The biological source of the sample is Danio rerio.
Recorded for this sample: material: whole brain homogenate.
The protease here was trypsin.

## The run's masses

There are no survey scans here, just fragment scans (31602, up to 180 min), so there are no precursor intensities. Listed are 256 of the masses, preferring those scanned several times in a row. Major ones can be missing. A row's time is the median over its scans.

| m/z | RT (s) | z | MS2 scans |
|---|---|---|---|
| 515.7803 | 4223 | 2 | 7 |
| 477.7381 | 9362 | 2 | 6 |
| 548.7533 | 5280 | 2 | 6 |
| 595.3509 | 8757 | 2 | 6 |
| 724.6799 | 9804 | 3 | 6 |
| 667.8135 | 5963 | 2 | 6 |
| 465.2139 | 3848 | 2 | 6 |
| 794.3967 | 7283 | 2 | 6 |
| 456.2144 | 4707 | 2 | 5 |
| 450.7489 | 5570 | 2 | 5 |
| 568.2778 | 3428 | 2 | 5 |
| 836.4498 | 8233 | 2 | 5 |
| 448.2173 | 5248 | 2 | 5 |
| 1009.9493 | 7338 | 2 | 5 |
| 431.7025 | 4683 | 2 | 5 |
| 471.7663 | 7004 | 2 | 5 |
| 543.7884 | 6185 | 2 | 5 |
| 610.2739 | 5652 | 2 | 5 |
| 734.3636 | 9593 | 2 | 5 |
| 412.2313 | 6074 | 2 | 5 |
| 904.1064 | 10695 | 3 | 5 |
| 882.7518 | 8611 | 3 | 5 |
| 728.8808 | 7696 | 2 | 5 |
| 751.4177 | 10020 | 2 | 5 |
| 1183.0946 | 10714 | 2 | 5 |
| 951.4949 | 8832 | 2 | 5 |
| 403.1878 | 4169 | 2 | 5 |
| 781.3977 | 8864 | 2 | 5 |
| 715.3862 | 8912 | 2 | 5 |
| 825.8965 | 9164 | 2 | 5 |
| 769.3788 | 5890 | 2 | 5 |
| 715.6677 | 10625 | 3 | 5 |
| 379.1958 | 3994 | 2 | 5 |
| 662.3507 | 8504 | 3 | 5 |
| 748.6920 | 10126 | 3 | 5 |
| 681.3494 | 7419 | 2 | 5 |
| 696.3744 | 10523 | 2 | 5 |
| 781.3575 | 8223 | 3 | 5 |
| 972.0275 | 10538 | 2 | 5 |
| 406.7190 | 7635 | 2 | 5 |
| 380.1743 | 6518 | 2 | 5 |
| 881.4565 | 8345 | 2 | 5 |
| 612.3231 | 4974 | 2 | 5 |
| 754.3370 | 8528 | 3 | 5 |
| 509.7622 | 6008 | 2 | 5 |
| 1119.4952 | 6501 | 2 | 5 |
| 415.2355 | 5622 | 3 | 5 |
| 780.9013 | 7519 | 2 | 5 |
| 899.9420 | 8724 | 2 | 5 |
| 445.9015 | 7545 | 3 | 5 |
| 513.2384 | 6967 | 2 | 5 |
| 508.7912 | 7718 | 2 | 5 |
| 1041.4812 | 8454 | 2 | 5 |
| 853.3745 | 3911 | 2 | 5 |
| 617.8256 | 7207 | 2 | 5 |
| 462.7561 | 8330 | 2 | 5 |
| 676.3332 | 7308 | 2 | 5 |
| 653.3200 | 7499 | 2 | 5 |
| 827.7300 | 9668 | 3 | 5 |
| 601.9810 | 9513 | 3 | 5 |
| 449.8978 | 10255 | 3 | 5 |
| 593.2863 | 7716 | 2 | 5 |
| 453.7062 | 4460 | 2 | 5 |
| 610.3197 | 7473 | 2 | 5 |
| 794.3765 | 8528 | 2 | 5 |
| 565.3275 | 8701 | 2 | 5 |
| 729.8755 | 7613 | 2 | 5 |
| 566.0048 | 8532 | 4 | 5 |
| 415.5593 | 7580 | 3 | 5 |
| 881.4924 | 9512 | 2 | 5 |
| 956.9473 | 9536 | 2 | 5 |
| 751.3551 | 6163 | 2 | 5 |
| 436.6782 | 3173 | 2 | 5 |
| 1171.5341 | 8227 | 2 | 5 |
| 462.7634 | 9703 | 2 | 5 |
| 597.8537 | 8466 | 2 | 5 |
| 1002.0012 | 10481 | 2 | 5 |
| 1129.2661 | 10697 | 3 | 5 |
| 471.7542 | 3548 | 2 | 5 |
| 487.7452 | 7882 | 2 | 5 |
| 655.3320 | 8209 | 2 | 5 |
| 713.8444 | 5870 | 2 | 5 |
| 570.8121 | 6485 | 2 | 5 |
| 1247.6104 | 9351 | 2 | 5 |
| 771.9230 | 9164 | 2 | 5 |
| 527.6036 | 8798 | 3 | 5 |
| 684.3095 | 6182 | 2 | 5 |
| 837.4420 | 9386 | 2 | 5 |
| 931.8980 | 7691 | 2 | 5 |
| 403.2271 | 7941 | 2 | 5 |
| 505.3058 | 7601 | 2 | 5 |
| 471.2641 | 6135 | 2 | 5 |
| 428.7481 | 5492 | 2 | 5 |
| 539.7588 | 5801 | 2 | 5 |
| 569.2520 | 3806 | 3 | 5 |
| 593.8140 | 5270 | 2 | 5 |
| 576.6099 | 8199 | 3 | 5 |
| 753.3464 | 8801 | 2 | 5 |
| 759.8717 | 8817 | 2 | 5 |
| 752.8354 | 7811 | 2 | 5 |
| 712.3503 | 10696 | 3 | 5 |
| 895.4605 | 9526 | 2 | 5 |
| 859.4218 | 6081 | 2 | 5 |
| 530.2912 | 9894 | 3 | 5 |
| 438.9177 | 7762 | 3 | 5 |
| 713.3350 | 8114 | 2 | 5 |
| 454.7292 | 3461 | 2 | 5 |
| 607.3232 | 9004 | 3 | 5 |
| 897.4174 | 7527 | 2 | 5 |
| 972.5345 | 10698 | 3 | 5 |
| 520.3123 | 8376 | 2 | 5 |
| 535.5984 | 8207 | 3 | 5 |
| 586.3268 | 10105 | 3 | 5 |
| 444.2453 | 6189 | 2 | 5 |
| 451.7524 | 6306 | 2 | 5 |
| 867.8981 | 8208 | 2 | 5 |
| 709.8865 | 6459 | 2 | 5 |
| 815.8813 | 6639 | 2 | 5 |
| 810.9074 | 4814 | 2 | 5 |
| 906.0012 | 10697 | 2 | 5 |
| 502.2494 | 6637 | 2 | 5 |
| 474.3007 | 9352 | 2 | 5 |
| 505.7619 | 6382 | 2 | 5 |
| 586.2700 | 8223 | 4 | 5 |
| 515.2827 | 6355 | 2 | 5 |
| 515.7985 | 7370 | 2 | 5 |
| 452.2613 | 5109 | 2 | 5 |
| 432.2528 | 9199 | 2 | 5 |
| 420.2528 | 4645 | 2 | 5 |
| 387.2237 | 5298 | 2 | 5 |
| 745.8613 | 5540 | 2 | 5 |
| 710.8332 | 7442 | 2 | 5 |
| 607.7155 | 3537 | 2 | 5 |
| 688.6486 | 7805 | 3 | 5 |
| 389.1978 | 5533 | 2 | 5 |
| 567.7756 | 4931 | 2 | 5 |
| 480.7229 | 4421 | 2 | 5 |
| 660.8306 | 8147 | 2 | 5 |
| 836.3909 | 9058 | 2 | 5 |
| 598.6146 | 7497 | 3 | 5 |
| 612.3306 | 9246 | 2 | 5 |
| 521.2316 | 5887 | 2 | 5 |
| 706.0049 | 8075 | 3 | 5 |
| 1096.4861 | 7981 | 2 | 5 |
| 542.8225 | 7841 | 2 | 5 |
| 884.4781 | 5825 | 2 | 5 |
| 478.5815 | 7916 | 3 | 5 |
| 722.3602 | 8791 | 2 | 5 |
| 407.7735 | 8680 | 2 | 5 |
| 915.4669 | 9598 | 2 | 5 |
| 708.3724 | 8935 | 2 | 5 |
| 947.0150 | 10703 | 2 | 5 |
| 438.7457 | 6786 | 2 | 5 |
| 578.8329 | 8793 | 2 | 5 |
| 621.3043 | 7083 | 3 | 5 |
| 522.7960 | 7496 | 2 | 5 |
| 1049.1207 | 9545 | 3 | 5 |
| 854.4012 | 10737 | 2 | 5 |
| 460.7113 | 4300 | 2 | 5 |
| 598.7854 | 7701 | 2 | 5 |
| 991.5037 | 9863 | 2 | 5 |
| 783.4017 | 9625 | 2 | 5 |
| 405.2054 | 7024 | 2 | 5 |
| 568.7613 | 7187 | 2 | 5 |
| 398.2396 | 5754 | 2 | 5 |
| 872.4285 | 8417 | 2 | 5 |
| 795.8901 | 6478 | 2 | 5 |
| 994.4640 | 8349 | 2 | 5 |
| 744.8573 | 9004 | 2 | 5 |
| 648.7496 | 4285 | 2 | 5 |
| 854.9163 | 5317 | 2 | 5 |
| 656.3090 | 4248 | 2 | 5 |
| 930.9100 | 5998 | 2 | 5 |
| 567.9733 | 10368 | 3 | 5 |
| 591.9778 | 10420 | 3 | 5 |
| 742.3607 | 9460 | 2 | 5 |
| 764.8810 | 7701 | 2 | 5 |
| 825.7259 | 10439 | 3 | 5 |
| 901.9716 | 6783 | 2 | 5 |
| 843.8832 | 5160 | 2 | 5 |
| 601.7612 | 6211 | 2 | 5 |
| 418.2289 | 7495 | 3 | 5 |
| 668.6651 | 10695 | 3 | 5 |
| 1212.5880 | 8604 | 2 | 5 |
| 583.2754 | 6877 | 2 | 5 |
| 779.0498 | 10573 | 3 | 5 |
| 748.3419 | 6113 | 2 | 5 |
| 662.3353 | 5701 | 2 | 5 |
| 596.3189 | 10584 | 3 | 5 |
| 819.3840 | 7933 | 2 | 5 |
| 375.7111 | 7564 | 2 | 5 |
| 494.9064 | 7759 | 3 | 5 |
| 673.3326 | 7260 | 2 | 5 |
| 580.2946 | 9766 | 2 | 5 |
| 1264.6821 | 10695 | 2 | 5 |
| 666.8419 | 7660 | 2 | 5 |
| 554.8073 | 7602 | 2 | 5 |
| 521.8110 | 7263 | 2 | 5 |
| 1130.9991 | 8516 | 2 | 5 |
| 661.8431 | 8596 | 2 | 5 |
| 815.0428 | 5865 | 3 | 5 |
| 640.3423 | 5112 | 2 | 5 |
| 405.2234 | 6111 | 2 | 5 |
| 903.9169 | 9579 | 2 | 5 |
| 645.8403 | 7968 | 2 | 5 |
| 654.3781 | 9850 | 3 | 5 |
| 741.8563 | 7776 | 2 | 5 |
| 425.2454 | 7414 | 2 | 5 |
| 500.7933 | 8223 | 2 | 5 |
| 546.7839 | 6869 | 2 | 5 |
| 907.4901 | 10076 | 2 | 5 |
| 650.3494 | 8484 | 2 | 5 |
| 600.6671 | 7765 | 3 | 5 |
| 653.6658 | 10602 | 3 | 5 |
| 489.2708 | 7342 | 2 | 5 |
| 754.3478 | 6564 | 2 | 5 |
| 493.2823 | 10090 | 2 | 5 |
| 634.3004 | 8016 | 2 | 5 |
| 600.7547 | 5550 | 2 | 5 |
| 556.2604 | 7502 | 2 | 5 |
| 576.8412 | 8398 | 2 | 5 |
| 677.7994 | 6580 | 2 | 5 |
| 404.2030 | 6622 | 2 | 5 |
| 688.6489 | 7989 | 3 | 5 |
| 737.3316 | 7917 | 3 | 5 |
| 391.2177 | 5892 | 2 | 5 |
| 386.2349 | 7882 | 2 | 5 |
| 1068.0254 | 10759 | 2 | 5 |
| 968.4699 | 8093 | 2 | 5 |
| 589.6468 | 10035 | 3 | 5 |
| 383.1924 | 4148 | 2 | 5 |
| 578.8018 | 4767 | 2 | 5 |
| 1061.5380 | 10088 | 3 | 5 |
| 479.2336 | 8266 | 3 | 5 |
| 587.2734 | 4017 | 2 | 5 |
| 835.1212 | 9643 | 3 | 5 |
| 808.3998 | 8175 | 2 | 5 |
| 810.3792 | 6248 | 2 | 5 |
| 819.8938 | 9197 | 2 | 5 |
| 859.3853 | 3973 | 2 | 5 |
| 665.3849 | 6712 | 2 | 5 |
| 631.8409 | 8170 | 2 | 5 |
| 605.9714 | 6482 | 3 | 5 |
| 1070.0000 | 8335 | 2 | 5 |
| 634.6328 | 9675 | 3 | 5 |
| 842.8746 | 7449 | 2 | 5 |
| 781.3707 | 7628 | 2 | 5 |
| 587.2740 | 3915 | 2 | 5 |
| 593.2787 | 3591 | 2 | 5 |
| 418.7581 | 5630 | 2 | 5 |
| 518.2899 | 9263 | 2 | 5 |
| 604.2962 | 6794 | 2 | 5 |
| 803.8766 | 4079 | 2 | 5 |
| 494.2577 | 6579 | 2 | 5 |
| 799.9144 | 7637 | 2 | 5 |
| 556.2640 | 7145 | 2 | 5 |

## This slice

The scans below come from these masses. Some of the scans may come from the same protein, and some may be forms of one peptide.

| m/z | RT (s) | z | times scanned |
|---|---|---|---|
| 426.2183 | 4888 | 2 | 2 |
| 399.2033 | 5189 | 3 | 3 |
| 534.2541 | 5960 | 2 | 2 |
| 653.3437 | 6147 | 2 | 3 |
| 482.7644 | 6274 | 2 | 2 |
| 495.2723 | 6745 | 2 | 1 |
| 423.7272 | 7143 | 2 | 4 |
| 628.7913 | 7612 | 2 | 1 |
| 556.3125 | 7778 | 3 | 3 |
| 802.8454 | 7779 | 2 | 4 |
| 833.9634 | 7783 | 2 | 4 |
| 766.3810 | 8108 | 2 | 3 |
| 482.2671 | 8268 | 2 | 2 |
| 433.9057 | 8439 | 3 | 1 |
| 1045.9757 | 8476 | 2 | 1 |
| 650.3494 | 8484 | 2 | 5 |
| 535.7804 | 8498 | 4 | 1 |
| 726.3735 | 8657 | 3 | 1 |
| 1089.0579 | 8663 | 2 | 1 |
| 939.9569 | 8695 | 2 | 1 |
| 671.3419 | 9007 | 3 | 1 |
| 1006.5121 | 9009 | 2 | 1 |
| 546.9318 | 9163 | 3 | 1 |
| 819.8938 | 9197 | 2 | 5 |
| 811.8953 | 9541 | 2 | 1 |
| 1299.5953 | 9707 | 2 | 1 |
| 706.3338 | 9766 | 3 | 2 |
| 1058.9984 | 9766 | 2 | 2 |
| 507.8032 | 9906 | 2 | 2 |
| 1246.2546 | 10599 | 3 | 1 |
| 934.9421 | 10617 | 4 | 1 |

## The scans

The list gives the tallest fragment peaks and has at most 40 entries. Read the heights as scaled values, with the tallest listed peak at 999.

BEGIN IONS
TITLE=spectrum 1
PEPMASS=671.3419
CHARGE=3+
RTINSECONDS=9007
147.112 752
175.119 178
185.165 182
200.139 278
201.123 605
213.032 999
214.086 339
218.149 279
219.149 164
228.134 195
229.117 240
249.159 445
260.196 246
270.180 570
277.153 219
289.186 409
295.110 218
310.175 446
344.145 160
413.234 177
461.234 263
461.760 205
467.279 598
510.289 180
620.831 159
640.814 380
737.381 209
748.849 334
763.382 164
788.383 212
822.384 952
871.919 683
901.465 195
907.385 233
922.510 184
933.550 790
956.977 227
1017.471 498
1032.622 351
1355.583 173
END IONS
Putative peptide: VGIVFTDGRSQDYIGDAAK [very strong]
Peak annotations: 147.11 -> y(1), 218.15 -> y(2), 289.19 -> y(3), 461.23 -> y(5), 737.38 -> y(7), 640.81 -> y(12) 2+, 748.85 -> y(14) 2+, 822.38 -> y(15) 2+, 871.92 -> y(16) 2+, 956.98 -> y(18) 2+, 270.18 -> b(3), 200.14 -> y(2)-H2O, 201.12 -> y(2)-NH3, 249.16 -> int YI-CO, 277.15 -> int YI

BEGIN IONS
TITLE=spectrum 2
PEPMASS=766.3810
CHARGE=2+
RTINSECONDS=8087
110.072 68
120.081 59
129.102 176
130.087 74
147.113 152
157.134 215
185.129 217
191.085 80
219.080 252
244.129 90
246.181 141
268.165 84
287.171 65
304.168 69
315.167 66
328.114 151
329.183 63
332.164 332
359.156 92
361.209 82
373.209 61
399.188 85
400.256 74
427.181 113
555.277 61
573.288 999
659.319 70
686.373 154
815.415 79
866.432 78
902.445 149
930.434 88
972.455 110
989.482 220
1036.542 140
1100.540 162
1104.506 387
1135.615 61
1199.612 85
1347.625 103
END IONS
Putative peptide: LASGVDSSEIPDDVK [very strong]
Peak annotations: 147.11 -> y(1), 246.18 -> y(2), 361.21 -> y(3), 573.29 -> y(5), 686.37 -> y(6), 815.42 -> y(7), 902.45 -> y(8), 989.48 -> y(9), 1104.51 -> y(10), 1347.63 -> y(13), 185.13 -> b(2), 329.18 -> b(4), 129.10 -> y(1)-H2O, 130.09 -> y(1)-NH3, 555.28 -> y(5)-H2O, 972.46 -> y(9)-NH3, 157.13 -> a(2), 244.13 -> int SGV, 315.17 -> int ASGV, 328.11 -> int PDD, 359.16 -> int SGVD, 427.18 -> int PDDV
Likely co-fragmented peptide: M[Oxidation]ALVGLGVDHDM[Oxidation]LK (2+), giving 219.08 -> b(2), 332.16 -> b(3), 659.32 -> y(5), 930.43 -> y(8), 1100.54 -> y(10), 1199.61 -> y(11)

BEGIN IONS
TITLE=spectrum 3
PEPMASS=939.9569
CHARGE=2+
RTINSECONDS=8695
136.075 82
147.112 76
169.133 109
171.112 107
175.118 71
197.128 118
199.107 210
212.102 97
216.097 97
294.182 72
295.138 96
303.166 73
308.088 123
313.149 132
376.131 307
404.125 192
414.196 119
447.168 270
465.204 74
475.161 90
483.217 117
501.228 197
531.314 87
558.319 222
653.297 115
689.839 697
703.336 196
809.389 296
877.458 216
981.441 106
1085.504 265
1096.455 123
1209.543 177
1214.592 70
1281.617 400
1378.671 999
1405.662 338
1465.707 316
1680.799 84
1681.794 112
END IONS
Putative peptide: TPSQSPPVFEGVYNNSR [very strong]
Peak annotations: 175.12 -> y(1), 653.30 -> y(5), 809.39 -> y(7), 1085.50 -> y(9), 1281.62 -> y(11), 1378.67 -> y(12), 689.84 -> y(12) 2+, 1465.71 -> y(13), 1680.80 -> y(15), 199.11 -> b(2), 414.20 -> b(4), 501.23 -> b(5), 483.22 -> b(5)-H2O, 171.11 -> a(2), 169.13 -> int PV-CO, 197.13 -> int PV, 216.10 -> int SQ, 294.18 -> int PPV, 295.14 -> int PSQ-H2O, 313.15 -> int PSQ, 136.08 -> immonium Y, 1681.79 -> y(15) M+1

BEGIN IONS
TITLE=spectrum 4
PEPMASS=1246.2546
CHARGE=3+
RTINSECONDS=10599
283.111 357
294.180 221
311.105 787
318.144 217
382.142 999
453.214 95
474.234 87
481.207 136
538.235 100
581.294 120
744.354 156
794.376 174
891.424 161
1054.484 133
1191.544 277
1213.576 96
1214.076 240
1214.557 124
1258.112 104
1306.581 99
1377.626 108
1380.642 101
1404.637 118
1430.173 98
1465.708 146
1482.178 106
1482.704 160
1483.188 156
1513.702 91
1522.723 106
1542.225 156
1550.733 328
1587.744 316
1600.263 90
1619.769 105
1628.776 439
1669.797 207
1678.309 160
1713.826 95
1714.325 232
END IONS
Putative peptide: M[Oxidation]YAVGVGNAVEDELREIASEPIADHYFYTADFK [strong]
Peak annotations: 294.18 -> y(2), 581.29 -> y(5), 744.35 -> y(6), 891.42 -> y(7), 1054.48 -> y(8), 1191.54 -> y(9), 1306.58 -> y(10), 1587.74 -> y(13), 794.38 -> y(13) 2+, 1258.11 -> y(21) 2+, 1550.73 -> y(27) 2+, 1600.26 -> y(28) 2+, 1628.78 -> y(29) 2+, 1678.31 -> y(30) 2+, 1713.83 -> y(31) 2+, 311.11 -> b(2), 382.14 -> b(3), 481.21 -> b(4), 538.24 -> b(5), 1513.70 -> y(26)-NH3 2+, 1542.23 -> y(27)-NH3 2+, 1619.77 -> y(29)-H2O 2+, 1669.80 -> y(30)-NH3 2+, 318.14 -> b(3)-CH4SO, 474.23 -> b(5)-CH4SO, 283.11 -> a(2), 453.21 -> a(4), 1714.33 -> y(31) 2+ M+1

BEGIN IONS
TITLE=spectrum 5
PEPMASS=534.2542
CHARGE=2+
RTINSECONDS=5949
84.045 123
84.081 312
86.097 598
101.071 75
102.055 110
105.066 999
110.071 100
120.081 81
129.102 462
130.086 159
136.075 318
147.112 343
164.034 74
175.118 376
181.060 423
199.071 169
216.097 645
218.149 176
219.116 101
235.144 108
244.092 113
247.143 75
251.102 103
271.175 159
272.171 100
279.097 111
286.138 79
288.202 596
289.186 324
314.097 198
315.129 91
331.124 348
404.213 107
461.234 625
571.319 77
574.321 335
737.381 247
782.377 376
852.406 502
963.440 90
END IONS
Compared with scan 1, the neutral mass is about 944.51 Da lighter. Recurring here: scan 1's y(1), y(2), y(3), y(5) and y(7).
Putative peptide: SQDYIGDAAK [very strong]
Peak annotations: 147.11 -> y(1), 218.15 -> y(2), 289.19 -> y(3), 404.21 -> y(4), 461.23 -> y(5), 574.32 -> y(6), 737.38 -> y(7), 852.41 -> y(8), 216.10 -> b(2), 331.12 -> b(3), 129.10 -> y(1)-H2O, 130.09 -> y(1)-NH3, 271.18 -> y(3)-H2O, 963.44 -> y(9)-NH3, 199.07 -> b(2)-NH3, 314.10 -> b(3)-NH3, 244.09 -> int QD, 251.10 -> int DY-CO, 279.10 -> int DY, 286.14 -> int IGD, 315.13 -> int GDAA, 84.05 -> immonium Q-NH3, 84.08 -> immonium K-NH3, 86.10 -> immonium L/I, 101.07 -> immonium Q, 136.08 -> immonium Y

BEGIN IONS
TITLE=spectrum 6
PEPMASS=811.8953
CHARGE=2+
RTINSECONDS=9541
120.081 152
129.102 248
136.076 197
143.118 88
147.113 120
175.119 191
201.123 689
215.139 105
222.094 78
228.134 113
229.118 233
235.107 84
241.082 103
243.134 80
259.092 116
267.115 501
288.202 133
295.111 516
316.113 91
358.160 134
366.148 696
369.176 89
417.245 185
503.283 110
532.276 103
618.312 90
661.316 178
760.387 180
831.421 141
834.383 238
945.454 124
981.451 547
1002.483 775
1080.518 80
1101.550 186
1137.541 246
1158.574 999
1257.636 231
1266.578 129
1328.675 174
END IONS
Putative peptide: MYAVGVGNAVEDELR [very strong]
Peak annotations: 175.12 -> y(1), 288.20 -> y(2), 417.25 -> y(3), 532.28 -> y(4), 661.32 -> y(5), 760.39 -> y(6), 831.42 -> y(7), 945.45 -> y(8), 1002.48 -> y(9), 1101.55 -> y(10), 1158.57 -> y(11), 1257.64 -> y(12), 1328.68 -> y(13), 295.11 -> b(2), 366.15 -> b(3), 267.12 -> a(2), 215.14 -> int EL-CO, 228.13 -> int AVG, 235.11 -> int YA, 243.13 -> int EL, 136.08 -> immonium Y
Likely co-fragmented peptide: DIEEGVFSEDNLEK (2+), giving 147.11 -> y(1), 229.12 -> b(2), 358.16 -> b(3), 503.28 -> y(4), 618.31 -> y(5), 834.38 -> y(7), 981.45 -> y(8), 1080.52 -> y(9), 1137.54 -> y(10), 1266.58 -> y(11)

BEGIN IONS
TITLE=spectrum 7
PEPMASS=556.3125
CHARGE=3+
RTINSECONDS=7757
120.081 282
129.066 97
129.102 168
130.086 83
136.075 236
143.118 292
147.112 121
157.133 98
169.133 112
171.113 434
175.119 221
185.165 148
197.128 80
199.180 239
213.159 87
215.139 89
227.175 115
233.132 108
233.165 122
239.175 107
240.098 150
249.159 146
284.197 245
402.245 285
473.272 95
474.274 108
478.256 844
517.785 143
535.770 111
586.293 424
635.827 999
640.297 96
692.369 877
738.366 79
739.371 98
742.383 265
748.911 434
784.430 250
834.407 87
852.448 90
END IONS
Putative peptide: VAIIVTDGRPQDNIR [very strong]
Peak annotations: 175.12 -> y(1), 402.25 -> y(3), 742.38 -> y(6), 478.26 -> y(8) 2+, 535.77 -> y(9) 2+, 586.29 -> y(10) 2+, 635.83 -> y(11) 2+, 692.37 -> y(12) 2+, 748.91 -> y(13) 2+, 784.43 -> y(14) 2+, 171.11 -> b(2), 284.20 -> b(3), 143.12 -> a(2), 185.17 -> int IV-CO, 199.18 -> int II-CO, 213.16 -> int IV, 227.18 -> int II

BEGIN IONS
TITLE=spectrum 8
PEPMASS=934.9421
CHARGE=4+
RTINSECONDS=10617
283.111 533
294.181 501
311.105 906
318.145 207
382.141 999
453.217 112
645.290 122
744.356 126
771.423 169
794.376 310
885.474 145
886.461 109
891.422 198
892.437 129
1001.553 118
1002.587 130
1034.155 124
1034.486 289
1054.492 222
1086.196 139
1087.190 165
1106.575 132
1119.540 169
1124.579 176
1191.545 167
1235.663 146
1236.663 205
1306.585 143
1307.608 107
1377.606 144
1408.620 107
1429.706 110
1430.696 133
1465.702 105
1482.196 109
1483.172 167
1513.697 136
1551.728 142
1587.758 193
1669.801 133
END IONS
The same neutral mass as scan 4, at another charge and at about the same time. Shared peaks include that scan's y(2), y(6), y(7), y(8), y(9), y(10), y(13) and y(13) 2+.
Putative peptide: M[Oxidation]YAVGVGNAVEDELREIASEPIADHYFYTADFK [strong]
Peak annotations: 294.18 -> y(2), 744.36 -> y(6), 891.42 -> y(7), 1054.49 -> y(8), 1191.55 -> y(9), 1306.59 -> y(10), 1377.61 -> y(11), 1587.76 -> y(13), 794.38 -> y(13) 2+, 1034.16 -> y(27) 3+, 1086.20 -> y(29) 3+, 311.11 -> b(2), 382.14 -> b(3), 1513.70 -> y(26)-NH3 2+, 1669.80 -> y(30)-NH3 2+, 318.15 -> b(3)-CH4SO, 283.11 -> a(2), 1034.49 -> y(27) 3+ M+1

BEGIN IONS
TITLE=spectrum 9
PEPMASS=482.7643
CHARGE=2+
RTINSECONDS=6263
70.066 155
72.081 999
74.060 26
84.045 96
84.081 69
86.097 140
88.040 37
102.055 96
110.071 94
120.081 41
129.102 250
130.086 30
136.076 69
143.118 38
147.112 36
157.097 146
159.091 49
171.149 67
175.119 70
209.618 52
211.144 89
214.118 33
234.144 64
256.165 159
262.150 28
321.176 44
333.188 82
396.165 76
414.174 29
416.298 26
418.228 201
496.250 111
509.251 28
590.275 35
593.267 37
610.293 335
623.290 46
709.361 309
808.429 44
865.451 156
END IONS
Putative peptide: VGVVNYASR [very strong]
Peak annotations: 175.12 -> y(1), 262.15 -> y(2), 333.19 -> y(3), 496.25 -> y(4), 610.29 -> y(5), 709.36 -> y(6), 808.43 -> y(7), 865.45 -> y(8), 157.10 -> b(2), 256.17 -> b(3), 593.27 -> y(5)-NH3, 129.10 -> a(2), 214.12 -> int VN, 72.08 -> immonium V, 136.08 -> immonium Y
Likely co-fragmented peptide: EFHLNESGDPSSK (3+), giving 147.11 -> y(1), 234.14 -> y(2), 321.18 -> y(3), 414.17 -> b(3), 418.23 -> y(4), 590.28 -> y(6)

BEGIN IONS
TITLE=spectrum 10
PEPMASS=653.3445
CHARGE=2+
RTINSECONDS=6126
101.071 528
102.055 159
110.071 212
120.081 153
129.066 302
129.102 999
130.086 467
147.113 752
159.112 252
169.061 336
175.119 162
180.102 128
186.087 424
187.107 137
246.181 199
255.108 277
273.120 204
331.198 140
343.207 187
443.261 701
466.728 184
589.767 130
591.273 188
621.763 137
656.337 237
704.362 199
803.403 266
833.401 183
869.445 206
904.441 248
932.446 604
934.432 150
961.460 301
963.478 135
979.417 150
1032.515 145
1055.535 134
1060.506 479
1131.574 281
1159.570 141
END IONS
Putative peptide: SVRPSEFEQVK [very strong]
Peak annotations: 147.11 -> y(1), 246.18 -> y(2), 963.48 -> y(8), 187.11 -> b(2), 343.21 -> b(3), 656.34 -> b(6), 803.40 -> b(7), 932.45 -> b(8), 466.73 -> b(8) 2+, 1060.51 -> b(9), 1159.57 -> b(10), 129.10 -> y(1)-H2O, 130.09 -> y(1)-NH3, 159.11 -> a(2), 1032.52 -> a(9), 1131.57 -> a(10), 101.07 -> immonium Q, 102.06 -> immonium E, 120.08 -> immonium F

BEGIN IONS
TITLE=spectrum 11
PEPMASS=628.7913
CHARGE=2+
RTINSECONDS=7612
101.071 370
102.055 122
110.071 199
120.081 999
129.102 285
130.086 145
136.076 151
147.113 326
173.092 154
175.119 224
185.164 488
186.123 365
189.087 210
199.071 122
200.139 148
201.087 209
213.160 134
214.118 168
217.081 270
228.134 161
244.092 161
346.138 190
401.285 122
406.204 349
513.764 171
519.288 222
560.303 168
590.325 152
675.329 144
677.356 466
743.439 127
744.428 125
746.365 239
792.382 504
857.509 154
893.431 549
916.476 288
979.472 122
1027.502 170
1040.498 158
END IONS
Putative peptide: DTFTDSAIGSSR [very strong]
Peak annotations: 175.12 -> y(1), 406.20 -> y(4), 519.29 -> y(5), 590.33 -> y(6), 677.36 -> y(7), 792.38 -> y(8), 893.43 -> y(9), 1040.50 -> y(10), 217.08 -> b(2), 199.07 -> b(2)-H2O, 346.14 -> b(3)-H2O, 189.09 -> a(2), 120.08 -> immonium F
Likely co-fragmented peptide: LVQGLADEGNLK (2+), giving 147.11 -> y(1), 213.16 -> b(2), 560.30 -> y(5), 675.33 -> y(6), 746.37 -> y(7), 916.48 -> y(9)

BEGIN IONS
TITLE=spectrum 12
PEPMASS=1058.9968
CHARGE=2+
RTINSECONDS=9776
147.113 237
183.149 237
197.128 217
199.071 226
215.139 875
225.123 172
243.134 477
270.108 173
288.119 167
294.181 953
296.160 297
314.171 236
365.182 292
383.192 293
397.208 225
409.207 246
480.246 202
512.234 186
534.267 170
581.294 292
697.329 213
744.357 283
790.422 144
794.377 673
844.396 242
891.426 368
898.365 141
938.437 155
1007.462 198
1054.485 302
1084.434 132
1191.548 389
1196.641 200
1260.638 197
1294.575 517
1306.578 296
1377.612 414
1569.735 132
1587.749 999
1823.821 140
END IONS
Relative to scan 8, this peptide measures about 1619.76 Da lighter. Recurring here: that scan's y(6), y(7), y(8), y(9), y(10), y(11), y(13) and y(13) 2+.
Putative peptide: EIASEPIADHYFYTADFK [very strong]
Peak annotations: 147.11 -> y(1), 294.18 -> y(2), 409.21 -> y(3), 480.25 -> y(4), 581.29 -> y(5), 744.36 -> y(6), 891.43 -> y(7), 1054.49 -> y(8), 1191.55 -> y(9), 1306.58 -> y(10), 1377.61 -> y(11), 1587.75 -> y(13), 794.38 -> y(13) 2+, 243.13 -> b(2), 314.17 -> b(3), 1823.82 -> b(16), 1569.74 -> y(13)-H2O, 225.12 -> b(2)-H2O, 296.16 -> b(3)-H2O, 383.19 -> b(4)-H2O, 512.23 -> b(5)-H2O, 215.14 -> a(2), 270.11 -> int ASE-H2O, 288.12 -> int ASE, 397.21 -> int PIAD, 534.27 -> int PIADH, 697.33 -> int PIADHY

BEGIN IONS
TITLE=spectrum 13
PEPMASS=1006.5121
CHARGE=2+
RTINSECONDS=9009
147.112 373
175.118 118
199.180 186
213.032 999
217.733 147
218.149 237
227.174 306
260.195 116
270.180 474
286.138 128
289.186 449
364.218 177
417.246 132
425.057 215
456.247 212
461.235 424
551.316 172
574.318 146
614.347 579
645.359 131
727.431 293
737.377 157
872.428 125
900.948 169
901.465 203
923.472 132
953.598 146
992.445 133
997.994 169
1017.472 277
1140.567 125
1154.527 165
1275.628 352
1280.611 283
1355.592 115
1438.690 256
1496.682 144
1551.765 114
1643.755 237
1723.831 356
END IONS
The same neutral mass as scan 1, in a different charge state and at about the same time. The peaks in common include that scan's b(3), y(1), y(2), y(3), y(5) and y(7).
Putative peptide: VGIVFTDGRSQDYIGDAAK [very strong]
Peak annotations: 147.11 -> y(1), 218.15 -> y(2), 289.19 -> y(3), 461.24 -> y(5), 574.32 -> y(6), 737.38 -> y(7), 1280.61 -> y(12), 1496.68 -> y(14), 1643.76 -> y(15), 270.18 -> b(3), 1275.63 -> b(12), 1438.69 -> b(13), 1551.77 -> b(14), 1723.83 -> b(16), 997.99 -> parent-NH3 2+, 286.14 -> int IGD, 417.25 -> int GIVF

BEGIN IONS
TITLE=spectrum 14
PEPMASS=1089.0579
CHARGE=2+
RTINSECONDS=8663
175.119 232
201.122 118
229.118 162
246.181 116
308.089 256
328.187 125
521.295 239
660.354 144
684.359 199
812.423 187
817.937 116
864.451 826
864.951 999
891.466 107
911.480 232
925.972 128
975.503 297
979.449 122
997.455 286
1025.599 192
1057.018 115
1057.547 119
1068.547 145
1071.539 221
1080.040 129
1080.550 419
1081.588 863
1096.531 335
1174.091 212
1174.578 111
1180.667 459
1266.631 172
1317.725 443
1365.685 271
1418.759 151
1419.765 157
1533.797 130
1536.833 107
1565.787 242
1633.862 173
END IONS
Putative peptide: LDVSETNTHVGLVQYSSTVK [very strong]
Peak annotations: 246.18 -> y(2), 521.30 -> y(5), 684.36 -> y(6), 812.42 -> y(7), 911.48 -> y(8), 1081.59 -> y(10), 1180.67 -> y(11), 1317.73 -> y(12), 1418.76 -> y(13), 1633.86 -> y(15), 229.12 -> b(2), 328.19 -> b(3), 997.46 -> b(9), 1096.53 -> b(10), 1266.63 -> b(12), 1365.69 -> b(13), 979.45 -> b(9)-H2O, 201.12 -> a(2), 1080.04 -> parent-H2O 2+, 1080.55 -> parent-NH3 2+, 1419.77 -> y(13) M+1

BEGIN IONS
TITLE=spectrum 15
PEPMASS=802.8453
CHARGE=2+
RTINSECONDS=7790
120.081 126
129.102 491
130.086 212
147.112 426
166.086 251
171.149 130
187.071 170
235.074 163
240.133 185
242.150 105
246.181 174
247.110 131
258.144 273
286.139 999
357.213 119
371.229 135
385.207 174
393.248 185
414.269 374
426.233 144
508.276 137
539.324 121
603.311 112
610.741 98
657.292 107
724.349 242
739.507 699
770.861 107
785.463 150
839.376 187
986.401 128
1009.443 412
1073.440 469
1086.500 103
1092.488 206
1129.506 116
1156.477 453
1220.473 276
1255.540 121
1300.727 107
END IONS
Putative peptide: ADVVM[Oxidation]SM[Oxidation]DSEDFVK [very strong]
Peak annotations: 147.11 -> y(1), 246.18 -> y(2), 393.25 -> y(3), 508.28 -> y(4), 724.35 -> y(6), 839.38 -> y(7), 986.40 -> y(8), 1073.44 -> y(9), 1220.47 -> y(10), 610.74 -> y(10) 2+, 187.07 -> b(2), 286.14 -> b(3), 385.21 -> b(4), 129.10 -> y(1)-H2O, 130.09 -> y(1)-NH3, 1009.44 -> y(9)-CH4SO, 1156.48 -> y(10)-CH4SO, 1255.54 -> y(11)-CH4SO, 258.14 -> a(3), 357.21 -> a(4), 235.07 -> int M[Oxidation]S, 247.11 -> int VM[Oxidation], 120.08 -> immonium F

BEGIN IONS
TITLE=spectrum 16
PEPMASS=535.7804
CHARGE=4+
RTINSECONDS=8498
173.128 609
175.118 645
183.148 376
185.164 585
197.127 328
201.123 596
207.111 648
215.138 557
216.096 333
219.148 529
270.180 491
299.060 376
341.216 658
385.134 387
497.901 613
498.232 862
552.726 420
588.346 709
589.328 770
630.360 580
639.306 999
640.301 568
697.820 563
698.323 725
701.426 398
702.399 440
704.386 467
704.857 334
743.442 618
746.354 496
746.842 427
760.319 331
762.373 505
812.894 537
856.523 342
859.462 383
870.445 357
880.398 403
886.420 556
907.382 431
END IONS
Against scan 1, the neutral mass is about 128.09 Da heavier. Shared peaks include scan 1's b(3). Shifted by that mass, divided by the ion's charge: that scan's y(5) to 589.33 (y(6) here), y(12) 2+ to 704.86 (y(13) 2+ here), y(14) 2+ to 812.89 (y(15) 2+ here), y(15) 2+ to 886.42 (y(16) 2+ here).
Putative peptide: VGIVFTDGRSQDYIGDAAKK [strong]
Peak annotations: 589.33 -> y(6), 704.86 -> y(13) 2+, 762.37 -> y(14) 2+, 812.89 -> y(15) 2+, 886.42 -> y(16) 2+, 270.18 -> b(3)

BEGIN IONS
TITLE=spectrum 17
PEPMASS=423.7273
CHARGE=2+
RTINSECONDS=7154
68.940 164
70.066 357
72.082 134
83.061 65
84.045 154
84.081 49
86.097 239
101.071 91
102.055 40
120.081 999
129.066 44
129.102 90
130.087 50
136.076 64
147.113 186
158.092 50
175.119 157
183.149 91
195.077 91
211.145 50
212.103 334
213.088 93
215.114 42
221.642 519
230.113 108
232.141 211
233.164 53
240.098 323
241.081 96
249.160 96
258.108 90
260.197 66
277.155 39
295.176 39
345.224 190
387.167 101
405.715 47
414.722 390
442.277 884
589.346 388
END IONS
Putative peptide: QEFPLGR [very strong]
Peak annotations: 175.12 -> y(1), 232.14 -> y(2), 345.22 -> y(3), 442.28 -> y(4), 221.64 -> y(4) 2+, 589.35 -> y(5), 295.18 -> y(5) 2+, 258.11 -> b(2), 158.09 -> y(1)-NH3, 215.11 -> y(2)-NH3, 240.10 -> b(2)-H2O, 241.08 -> b(2)-NH3, 387.17 -> b(3)-H2O, 101.07 -> a(1), 230.11 -> a(2), 414.72 -> parent-H2O 2+, 183.15 -> int PL-CO, 211.15 -> int PL, 70.07 -> immonium P, 84.05 -> immonium E-H2O, 86.10 -> immonium L/I, 102.06 -> immonium E, 120.08 -> immonium F

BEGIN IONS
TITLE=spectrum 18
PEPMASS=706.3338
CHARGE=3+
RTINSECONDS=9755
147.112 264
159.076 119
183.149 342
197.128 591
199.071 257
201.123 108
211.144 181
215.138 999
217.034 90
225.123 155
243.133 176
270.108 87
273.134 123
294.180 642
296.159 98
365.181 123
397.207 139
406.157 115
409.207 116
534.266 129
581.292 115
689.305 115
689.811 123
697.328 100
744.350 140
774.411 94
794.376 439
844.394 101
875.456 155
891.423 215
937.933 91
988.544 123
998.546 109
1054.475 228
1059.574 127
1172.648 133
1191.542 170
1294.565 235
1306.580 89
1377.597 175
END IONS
The same neutral mass as scan 12, at another charge and at about the same time. The peaks in common include scan 12's y(5), y(6), y(7), y(8), y(9), y(10), y(11) and y(13) 2+.
Putative peptide: EIASEPIADHYFYTADFK [very strong]
Peak annotations: 147.11 -> y(1), 294.18 -> y(2), 409.21 -> y(3), 581.29 -> y(5), 744.35 -> y(6), 891.42 -> y(7), 1054.48 -> y(8), 1191.54 -> y(9), 1306.58 -> y(10), 1377.60 -> y(11), 689.31 -> y(11) 2+, 794.38 -> y(13) 2+, 937.93 -> y(16) 2+, 243.13 -> b(2), 225.12 -> b(2)-H2O, 296.16 -> b(3)-H2O, 215.14 -> a(2), 159.08 -> int AS, 183.15 -> int PI-CO, 211.14 -> int PI, 397.21 -> int PIAD, 534.27 -> int PIADH, 697.33 -> int PIADHY, 689.81 -> y(11) 2+ M+1

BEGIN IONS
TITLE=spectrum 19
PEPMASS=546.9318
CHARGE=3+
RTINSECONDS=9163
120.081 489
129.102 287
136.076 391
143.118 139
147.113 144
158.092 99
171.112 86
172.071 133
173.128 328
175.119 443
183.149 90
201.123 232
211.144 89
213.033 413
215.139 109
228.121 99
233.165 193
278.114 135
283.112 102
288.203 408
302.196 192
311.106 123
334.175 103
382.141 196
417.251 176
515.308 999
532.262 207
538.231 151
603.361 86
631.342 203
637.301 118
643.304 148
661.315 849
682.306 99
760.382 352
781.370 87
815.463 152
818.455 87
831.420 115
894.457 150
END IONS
Against scan 6, the neutral mass is about 16.00 Da heavier. Recurring here: that scan's y(1), y(2), y(5), y(6) and y(7). Moved by the same mass: scan 6's b(2) to 311.11, b(3) to 382.14.
Putative peptide: M[Oxidation]YAVGVGNAVEDELR [very strong]
Peak annotations: 175.12 -> y(1), 288.20 -> y(2), 661.32 -> y(5), 760.38 -> y(6), 831.42 -> y(7), 311.11 -> b(2), 382.14 -> b(3), 538.23 -> b(5), 637.30 -> b(6), 158.09 -> y(1)-NH3, 643.30 -> y(5)-H2O, 283.11 -> a(2), 143.12 -> int AV-CO, 171.11 -> int AV, 172.07 -> int GN, 334.18 -> int YAV, 136.08 -> immonium Y

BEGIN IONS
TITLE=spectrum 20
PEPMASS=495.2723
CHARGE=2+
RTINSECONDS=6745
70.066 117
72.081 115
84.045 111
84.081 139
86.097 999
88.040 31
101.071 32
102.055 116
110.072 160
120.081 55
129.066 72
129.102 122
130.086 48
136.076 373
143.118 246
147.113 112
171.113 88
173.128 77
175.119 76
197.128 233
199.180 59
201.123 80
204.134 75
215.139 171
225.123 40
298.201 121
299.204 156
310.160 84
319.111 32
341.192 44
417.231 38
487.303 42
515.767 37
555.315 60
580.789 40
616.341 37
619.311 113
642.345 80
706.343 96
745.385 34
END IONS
Putative peptide: GIISPEM[Oxidation]VK [very strong]
Peak annotations: 147.11 -> y(1), 619.31 -> y(5), 310.16 -> y(5) 2+, 706.34 -> y(6), 171.11 -> b(2), 129.10 -> y(1)-H2O, 130.09 -> y(1)-NH3, 555.32 -> y(5)-CH4SO, 642.35 -> y(6)-CH4SO, 143.12 -> a(2), 173.13 -> int IS-CO, 201.12 -> int IS, 70.07 -> immonium P, 72.08 -> immonium V, 84.05 -> immonium E-H2O, 84.08 -> immonium K-NH3, 86.10 -> immonium L/I, 102.06 -> immonium E

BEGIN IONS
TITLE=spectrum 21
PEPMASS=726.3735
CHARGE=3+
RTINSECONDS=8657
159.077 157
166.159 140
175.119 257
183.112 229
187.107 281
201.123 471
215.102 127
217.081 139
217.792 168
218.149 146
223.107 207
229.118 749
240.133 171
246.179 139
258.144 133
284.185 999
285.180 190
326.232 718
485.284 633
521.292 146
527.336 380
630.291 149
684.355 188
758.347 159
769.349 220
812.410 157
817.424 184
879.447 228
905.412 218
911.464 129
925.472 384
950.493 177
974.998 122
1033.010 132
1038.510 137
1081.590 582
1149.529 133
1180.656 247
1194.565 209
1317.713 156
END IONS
The same neutral mass as scan 14, at another charge and at about the same time. The peaks in common include scan 14's b(2), y(2), y(5), y(6), y(7), y(10), y(11) and y(12).
Putative peptide: LDVSETNTHVGLVQYSSTVK [very strong]
Peak annotations: 246.18 -> y(2), 521.29 -> y(5), 684.36 -> y(6), 812.41 -> y(7), 1081.59 -> y(10), 1180.66 -> y(11), 1317.71 -> y(12), 817.42 -> y(15) 2+, 925.47 -> y(17) 2+, 975.00 -> y(18) 2+, 229.12 -> b(2), 201.12 -> a(2)

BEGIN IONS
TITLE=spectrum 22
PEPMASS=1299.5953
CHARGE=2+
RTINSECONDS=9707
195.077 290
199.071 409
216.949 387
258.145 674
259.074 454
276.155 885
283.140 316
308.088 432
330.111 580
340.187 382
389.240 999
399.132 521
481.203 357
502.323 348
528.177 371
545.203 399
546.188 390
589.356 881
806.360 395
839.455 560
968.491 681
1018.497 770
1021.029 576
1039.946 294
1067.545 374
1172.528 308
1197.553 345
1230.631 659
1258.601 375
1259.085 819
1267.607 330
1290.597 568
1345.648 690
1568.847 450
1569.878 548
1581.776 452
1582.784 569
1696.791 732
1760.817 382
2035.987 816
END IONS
Putative peptide: QM[Oxidation]ASEPLEDHVDYVESYSLIEK [very strong]
Peak annotations: 276.16 -> y(2), 389.24 -> y(3), 502.32 -> y(4), 589.36 -> y(5), 839.46 -> y(7), 968.49 -> y(8), 1230.63 -> y(10), 1345.65 -> y(11), 1581.78 -> y(13), 1696.79 -> y(14), 2035.99 -> y(17), 1018.50 -> y(17) 2+, 258.15 -> y(2)-H2O, 259.07 -> b(2)-NH3, 283.14 -> b(3)-CH4SO, 330.11 -> b(3)-NH3, 545.20 -> b(5)-H2O, 546.19 -> b(5)-NH3, 1039.95 -> b(18)-H2O 2+, 1267.61 -> parent-CH4SO 2+, 1290.60 -> parent-H2O 2+, 340.19 -> int EPL, 481.20 -> int EDHV, 1582.78 -> y(13) M+1

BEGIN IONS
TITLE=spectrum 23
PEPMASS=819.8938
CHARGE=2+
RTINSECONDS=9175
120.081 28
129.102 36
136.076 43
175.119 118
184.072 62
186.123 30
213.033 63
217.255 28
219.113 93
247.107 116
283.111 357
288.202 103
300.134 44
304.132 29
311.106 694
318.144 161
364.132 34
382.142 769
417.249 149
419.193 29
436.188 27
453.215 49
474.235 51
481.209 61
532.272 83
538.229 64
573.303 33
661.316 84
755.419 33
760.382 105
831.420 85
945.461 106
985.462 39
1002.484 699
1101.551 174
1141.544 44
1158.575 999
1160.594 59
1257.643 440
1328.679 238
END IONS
Same neutral mass as scan 19, at another charge and at about the same time. The peaks in common include that scan's b(2), b(3), b(5), y(1), y(2), y(5), y(6) and y(7).
Putative peptide: M[Oxidation]YAVGVGNAVEDELR [very strong]
Peak annotations: 175.12 -> y(1), 288.20 -> y(2), 417.25 -> y(3), 532.27 -> y(4), 661.32 -> y(5), 760.38 -> y(6), 831.42 -> y(7), 945.46 -> y(8), 1002.48 -> y(9), 1101.55 -> y(10), 1158.58 -> y(11), 1257.64 -> y(12), 1328.68 -> y(13), 311.11 -> b(2), 382.14 -> b(3), 481.21 -> b(4), 538.23 -> b(5), 985.46 -> y(9)-NH3, 1141.54 -> y(11)-NH3, 247.11 -> b(2)-CH4SO, 318.14 -> b(3)-CH4SO, 364.13 -> b(3)-H2O, 474.24 -> b(5)-CH4SO, 573.30 -> b(6)-CH4SO, 283.11 -> a(2), 453.22 -> a(4), 136.08 -> immonium Y

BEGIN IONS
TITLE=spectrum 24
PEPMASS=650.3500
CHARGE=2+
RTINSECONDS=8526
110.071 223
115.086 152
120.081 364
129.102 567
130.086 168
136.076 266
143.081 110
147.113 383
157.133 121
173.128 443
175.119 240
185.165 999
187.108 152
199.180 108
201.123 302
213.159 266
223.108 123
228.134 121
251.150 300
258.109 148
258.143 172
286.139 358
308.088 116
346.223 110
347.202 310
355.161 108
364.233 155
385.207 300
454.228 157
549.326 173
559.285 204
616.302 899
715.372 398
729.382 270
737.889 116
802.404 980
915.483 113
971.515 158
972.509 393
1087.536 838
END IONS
Putative peptide: VIDGLSVGPDATR [very strong]
Peak annotations: 175.12 -> y(1), 347.20 -> y(3), 559.29 -> y(5), 616.30 -> y(6), 715.37 -> y(7), 802.40 -> y(8), 915.48 -> y(9), 972.51 -> y(10), 1087.54 -> y(11), 213.16 -> b(2), 385.21 -> b(4), 185.17 -> a(2), 173.13 -> int LS-CO, 187.11 -> int SV, 201.12 -> int LS, 258.14 -> int GLS, 286.14 -> int IDG

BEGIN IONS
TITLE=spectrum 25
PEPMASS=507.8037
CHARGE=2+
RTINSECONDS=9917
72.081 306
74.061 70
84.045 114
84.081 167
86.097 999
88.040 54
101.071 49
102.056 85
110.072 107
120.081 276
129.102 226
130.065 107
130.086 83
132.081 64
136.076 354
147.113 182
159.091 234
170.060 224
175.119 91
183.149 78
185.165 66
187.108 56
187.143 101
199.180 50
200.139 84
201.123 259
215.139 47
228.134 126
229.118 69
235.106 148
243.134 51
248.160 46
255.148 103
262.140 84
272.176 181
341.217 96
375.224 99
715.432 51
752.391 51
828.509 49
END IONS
Putative peptide: WINLIIDK [very strong]
Peak annotations: 147.11 -> y(1), 262.14 -> y(2), 375.22 -> y(3), 715.43 -> y(6), 828.51 -> y(7), 129.10 -> y(1)-H2O, 130.09 -> y(1)-NH3, 272.18 -> a(2), 341.22 -> int INL, 84.08 -> immonium K-NH3, 86.10 -> immonium L/I, 88.04 -> immonium D, 159.09 -> immonium W

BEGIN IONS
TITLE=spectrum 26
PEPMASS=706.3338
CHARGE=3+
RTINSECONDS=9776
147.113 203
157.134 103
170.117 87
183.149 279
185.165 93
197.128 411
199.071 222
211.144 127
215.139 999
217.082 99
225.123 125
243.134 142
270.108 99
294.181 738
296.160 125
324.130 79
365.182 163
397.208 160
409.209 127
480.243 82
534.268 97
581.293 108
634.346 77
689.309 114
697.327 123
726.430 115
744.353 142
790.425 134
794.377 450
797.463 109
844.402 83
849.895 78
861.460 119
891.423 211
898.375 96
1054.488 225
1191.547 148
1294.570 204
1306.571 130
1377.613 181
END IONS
The same precursor as scan 18 and at about the same time. Recurring here: that scan's y(6), y(7), y(8), y(9), y(10), y(11), y(11) 2+ and y(13) 2+.
Putative peptide: EIASEPIADHYFYTADFK [very strong]
Peak annotations: 147.11 -> y(1), 294.18 -> y(2), 409.21 -> y(3), 480.24 -> y(4), 581.29 -> y(5), 744.35 -> y(6), 891.42 -> y(7), 1054.49 -> y(8), 1191.55 -> y(9), 1306.57 -> y(10), 1377.61 -> y(11), 689.31 -> y(11) 2+, 794.38 -> y(13) 2+, 243.13 -> b(2), 849.90 -> y(14)-H2O 2+, 225.12 -> b(2)-H2O, 296.16 -> b(3)-H2O, 215.14 -> a(2), 183.15 -> int PI-CO, 199.07 -> int SE-H2O, 211.14 -> int PI, 217.08 -> int SE, 324.13 -> int ADH, 397.21 -> int PIAD, 534.27 -> int PIADH, 697.33 -> int PIADHY

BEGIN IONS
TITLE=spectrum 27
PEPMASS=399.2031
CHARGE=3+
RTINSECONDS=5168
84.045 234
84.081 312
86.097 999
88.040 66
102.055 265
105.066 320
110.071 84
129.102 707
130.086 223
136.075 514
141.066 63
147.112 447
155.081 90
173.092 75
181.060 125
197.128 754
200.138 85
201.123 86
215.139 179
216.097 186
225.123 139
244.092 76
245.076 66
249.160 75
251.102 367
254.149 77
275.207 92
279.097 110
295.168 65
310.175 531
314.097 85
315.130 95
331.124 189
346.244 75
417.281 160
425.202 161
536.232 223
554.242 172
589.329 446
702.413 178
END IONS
Against scan 5, the neutral mass is about 128.09 Da heavier. The peaks in common include that scan's b(2), b(3) and y(1). Shifted by that mass: that scan's y(2) to 346.24 (y(3) here), y(3) to 417.28 (y(4) here), y(5) to 589.33 (y(6) here), y(6) to 702.41 (y(7) here).
Putative peptide: SQDYIGDAAKK [very strong]
Peak annotations: 147.11 -> y(1), 275.21 -> y(2), 346.24 -> y(3), 417.28 -> y(4), 589.33 -> y(6), 295.17 -> y(6) 2+, 702.41 -> y(7), 216.10 -> b(2), 331.12 -> b(3), 129.10 -> y(1)-H2O, 130.09 -> y(1)-NH3, 314.10 -> b(3)-NH3, 244.09 -> int GDA, 315.13 -> int GDAA, 84.05 -> immonium Q-NH3, 84.08 -> immonium K-NH3, 86.10 -> immonium L/I, 88.04 -> immonium D, 136.08 -> immonium Y

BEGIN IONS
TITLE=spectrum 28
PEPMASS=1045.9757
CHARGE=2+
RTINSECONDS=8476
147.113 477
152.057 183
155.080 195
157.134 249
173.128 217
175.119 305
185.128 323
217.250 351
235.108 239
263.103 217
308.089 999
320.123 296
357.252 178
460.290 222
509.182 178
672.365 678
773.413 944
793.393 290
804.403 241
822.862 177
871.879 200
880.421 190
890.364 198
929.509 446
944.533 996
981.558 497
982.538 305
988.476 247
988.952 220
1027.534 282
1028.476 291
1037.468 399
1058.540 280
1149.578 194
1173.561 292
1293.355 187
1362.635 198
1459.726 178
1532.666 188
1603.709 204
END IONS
Putative peptide: SIEGTADDEDEGVTPDTAIR [strong]
Peak annotations: 175.12 -> y(1), 460.29 -> y(4), 672.37 -> y(6), 773.41 -> y(7), 929.51 -> y(9), 1058.54 -> y(10), 1173.56 -> y(11), 1532.67 -> y(14), 1603.71 -> y(15), 173.13 -> a(2), 1037.47 -> parent-NH3 2+

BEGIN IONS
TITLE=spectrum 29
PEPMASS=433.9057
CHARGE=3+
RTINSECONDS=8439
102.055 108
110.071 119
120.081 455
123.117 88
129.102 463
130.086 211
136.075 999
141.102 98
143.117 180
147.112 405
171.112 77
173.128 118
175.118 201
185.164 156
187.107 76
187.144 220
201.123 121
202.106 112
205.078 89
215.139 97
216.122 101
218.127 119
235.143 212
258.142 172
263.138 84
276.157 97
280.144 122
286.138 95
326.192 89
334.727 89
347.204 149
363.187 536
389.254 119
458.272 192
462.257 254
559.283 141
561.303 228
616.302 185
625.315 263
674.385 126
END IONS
Putative peptide: KFLDGIYVSEK isolated at M+1 [strong]
Peak annotations: 147.11 -> y(1), 276.16 -> y(2), 363.19 -> y(3), 462.26 -> y(4), 625.32 -> y(5), 389.25 -> b(3), 561.30 -> b(5), 674.39 -> b(6), 129.10 -> y(1)-H2O, 130.09 -> y(1)-NH3, 258.14 -> y(2)-H2O, 143.12 -> int GI-CO, 171.11 -> int GI, 187.11 -> int VS, 235.14 -> int YV-CO, 263.14 -> int YV, 286.14 -> int LDG, 102.06 -> immonium E, 120.08 -> immonium F, 136.08 -> immonium Y

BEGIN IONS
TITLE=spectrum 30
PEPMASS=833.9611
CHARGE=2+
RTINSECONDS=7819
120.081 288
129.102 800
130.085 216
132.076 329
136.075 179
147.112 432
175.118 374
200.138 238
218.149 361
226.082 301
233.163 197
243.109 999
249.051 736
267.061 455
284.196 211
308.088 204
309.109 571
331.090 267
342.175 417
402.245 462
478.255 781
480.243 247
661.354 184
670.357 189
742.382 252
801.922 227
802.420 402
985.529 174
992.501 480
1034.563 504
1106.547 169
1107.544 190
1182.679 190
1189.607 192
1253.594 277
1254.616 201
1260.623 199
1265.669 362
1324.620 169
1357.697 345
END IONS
The same neutral mass as scan 7, in a different charge state. Recurring here: that scan's b(3), y(1), y(3), y(6) and y(8) 2+.
Putative peptide: VAIIVTDGRPQDNIR [strong]
Peak annotations: 175.12 -> y(1), 402.25 -> y(3), 742.38 -> y(6), 478.26 -> y(8) 2+, 284.20 -> b(3), 1265.67 -> b(12)

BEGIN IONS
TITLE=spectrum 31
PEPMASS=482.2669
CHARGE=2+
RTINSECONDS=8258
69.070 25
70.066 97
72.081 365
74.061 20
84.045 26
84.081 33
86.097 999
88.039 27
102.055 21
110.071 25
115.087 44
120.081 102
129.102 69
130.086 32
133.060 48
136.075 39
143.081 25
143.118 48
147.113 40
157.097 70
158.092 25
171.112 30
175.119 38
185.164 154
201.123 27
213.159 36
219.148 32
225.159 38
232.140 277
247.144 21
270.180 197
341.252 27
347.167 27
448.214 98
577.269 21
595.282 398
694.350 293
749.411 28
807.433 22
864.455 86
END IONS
Putative peptide: VGLVFTDGR [weak] or VGIVFTDGR [weak]
Peak annotations, taking the likeliest candidate: 175.12 -> y(1), 232.14 -> y(2), 347.17 -> y(3), 448.21 -> y(4), 595.28 -> y(5), 694.35 -> y(6), 807.43 -> y(7), 864.46 -> y(8), 157.10 -> b(2), 270.18 -> b(3), 158.09 -> y(1)-NH3, 577.27 -> y(5)-H2O, 129.10 -> a(2), 143.12 -> int GL-CO, 171.11 -> int GL, 185.16 -> int LV-CO, 213.16 -> int LV, 219.15 -> int VF-CO, 247.14 -> int VF, 72.08 -> immonium V, 74.06 -> immonium T, 86.10 -> immonium L/I, 88.04 -> immonium D, 120.08 -> immonium F

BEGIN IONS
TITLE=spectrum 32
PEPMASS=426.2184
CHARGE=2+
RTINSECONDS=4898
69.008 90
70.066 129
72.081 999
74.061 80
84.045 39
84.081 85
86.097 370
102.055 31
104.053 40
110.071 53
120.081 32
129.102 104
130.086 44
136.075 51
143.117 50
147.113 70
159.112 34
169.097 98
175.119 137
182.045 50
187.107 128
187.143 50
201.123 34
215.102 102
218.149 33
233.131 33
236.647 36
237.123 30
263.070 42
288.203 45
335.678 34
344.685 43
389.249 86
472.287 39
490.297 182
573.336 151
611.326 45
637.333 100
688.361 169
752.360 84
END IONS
Putative peptide: VDM[Oxidation]TTLR [very strong]
Peak annotations: 175.12 -> y(1), 288.20 -> y(2), 389.25 -> y(3), 490.30 -> y(4), 637.33 -> y(5), 752.36 -> y(6), 215.10 -> b(2), 472.29 -> y(4)-H2O, 236.65 -> y(4)-H2O 2+, 573.34 -> y(5)-CH4SO, 688.36 -> y(6)-CH4SO, 187.11 -> a(2), 263.07 -> int DM[Oxidation], 72.08 -> immonium V, 74.06 -> immonium T, 86.10 -> immonium L/I, 104.05 -> immonium M

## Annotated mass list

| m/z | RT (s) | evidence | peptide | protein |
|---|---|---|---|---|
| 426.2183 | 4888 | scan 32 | VDM[Oxidation]TTLR | matn1 |
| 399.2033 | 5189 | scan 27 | SQDYIGDAAKK | matn1 |
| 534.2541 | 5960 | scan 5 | SQDYIGDAAK | matn1 |
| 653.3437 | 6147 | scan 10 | SVRPSEFEQVK | matn1 |
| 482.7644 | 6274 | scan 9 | VGVVNYASR | matn1 |
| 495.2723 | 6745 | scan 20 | GIISPEM[Oxidation]VK | hsdl2 |
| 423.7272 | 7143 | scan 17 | QEFPLGR | matn1 |
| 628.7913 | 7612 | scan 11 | DTFTDSAIGSSR | atxn2l |
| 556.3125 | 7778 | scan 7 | VAIIVTDGRPQDNIR | matn1 |
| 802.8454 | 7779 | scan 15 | ADVVM[Oxidation]SM[Oxidation]DSEDFVK | hsdl2 |
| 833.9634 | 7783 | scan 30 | VAIIVTDGRPQDNIR | matn1 |
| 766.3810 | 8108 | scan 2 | LASGVDSSEIPDDVK | oxsr1a |
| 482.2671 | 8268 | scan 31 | VGLVFTDGR (I or L uncertain) | matn1 |
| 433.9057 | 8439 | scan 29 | KFLDGIYVSEK isolated at M+1 | rpl9 |
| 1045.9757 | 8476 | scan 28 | SIEGTADDEDEGVTPDTAIR | pds5a |
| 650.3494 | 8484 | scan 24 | VIDGLSVGPDATR | matn1 |
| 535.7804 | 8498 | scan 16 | VGIVFTDGRSQDYIGDAAKK | matn1 |
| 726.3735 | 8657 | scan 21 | LDVSETNTHVGLVQYSSTVK | matn1 |
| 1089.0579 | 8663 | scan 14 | LDVSETNTHVGLVQYSSTVK | matn1 |
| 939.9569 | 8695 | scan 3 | TPSQSPPVFEGVYNNSR | atxn2l |
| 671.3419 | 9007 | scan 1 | VGIVFTDGRSQDYIGDAAK | matn1 |
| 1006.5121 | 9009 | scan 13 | VGIVFTDGRSQDYIGDAAK | matn1 |
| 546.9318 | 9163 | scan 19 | M[Oxidation]YAVGVGNAVEDELR | matn1 |
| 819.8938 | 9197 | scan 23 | M[Oxidation]YAVGVGNAVEDELR | matn1 |
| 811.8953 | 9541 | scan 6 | MYAVGVGNAVEDELR | matn1 |
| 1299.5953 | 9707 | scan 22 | QM[Oxidation]ASEPLEDHVDYVESYSLIEK | matn1 |
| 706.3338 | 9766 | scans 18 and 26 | EIASEPIADHYFYTADFK | matn1 |
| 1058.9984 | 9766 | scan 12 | EIASEPIADHYFYTADFK | matn1 |
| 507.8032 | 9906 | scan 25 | WINLIIDK | matn1 |
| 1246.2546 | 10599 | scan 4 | M[Oxidation]YAVGVGNAVEDELREIASEPIADHYFYTADFK | matn1 |
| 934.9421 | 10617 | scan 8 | M[Oxidation]YAVGVGNAVEDELREIASEPIADHYFYTADFK | matn1 |

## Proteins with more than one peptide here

- Scans 1, 4, 5, 6, 7, 8, 9, 10, 12, 13, 14, 16, 17, 18, 19, 21, 22, 23, 24, 25, 26, 27, 30, 31 and 32: 17 peptides of Matrilin-1 (matn1, A5WWJ4). These scans cover residues 48-58, 64-85, 144-158, 179-207, 290-324, 372-391 and 399-431 of its 489 residues.
- Scans 3 and 11: 2 peptides of Ataxin 2-like (atxn2l, F1QA42). These scans cover residues 47-63 and 156-167 of its 1004 residues.
- Scans 15 and 20: 2 peptides of Hydroxysteroid dehydrogenase-like protein 2 (hsdl2, Q6P5L8). These scans cover residues 316-324 and 362-375 of its 415 residues.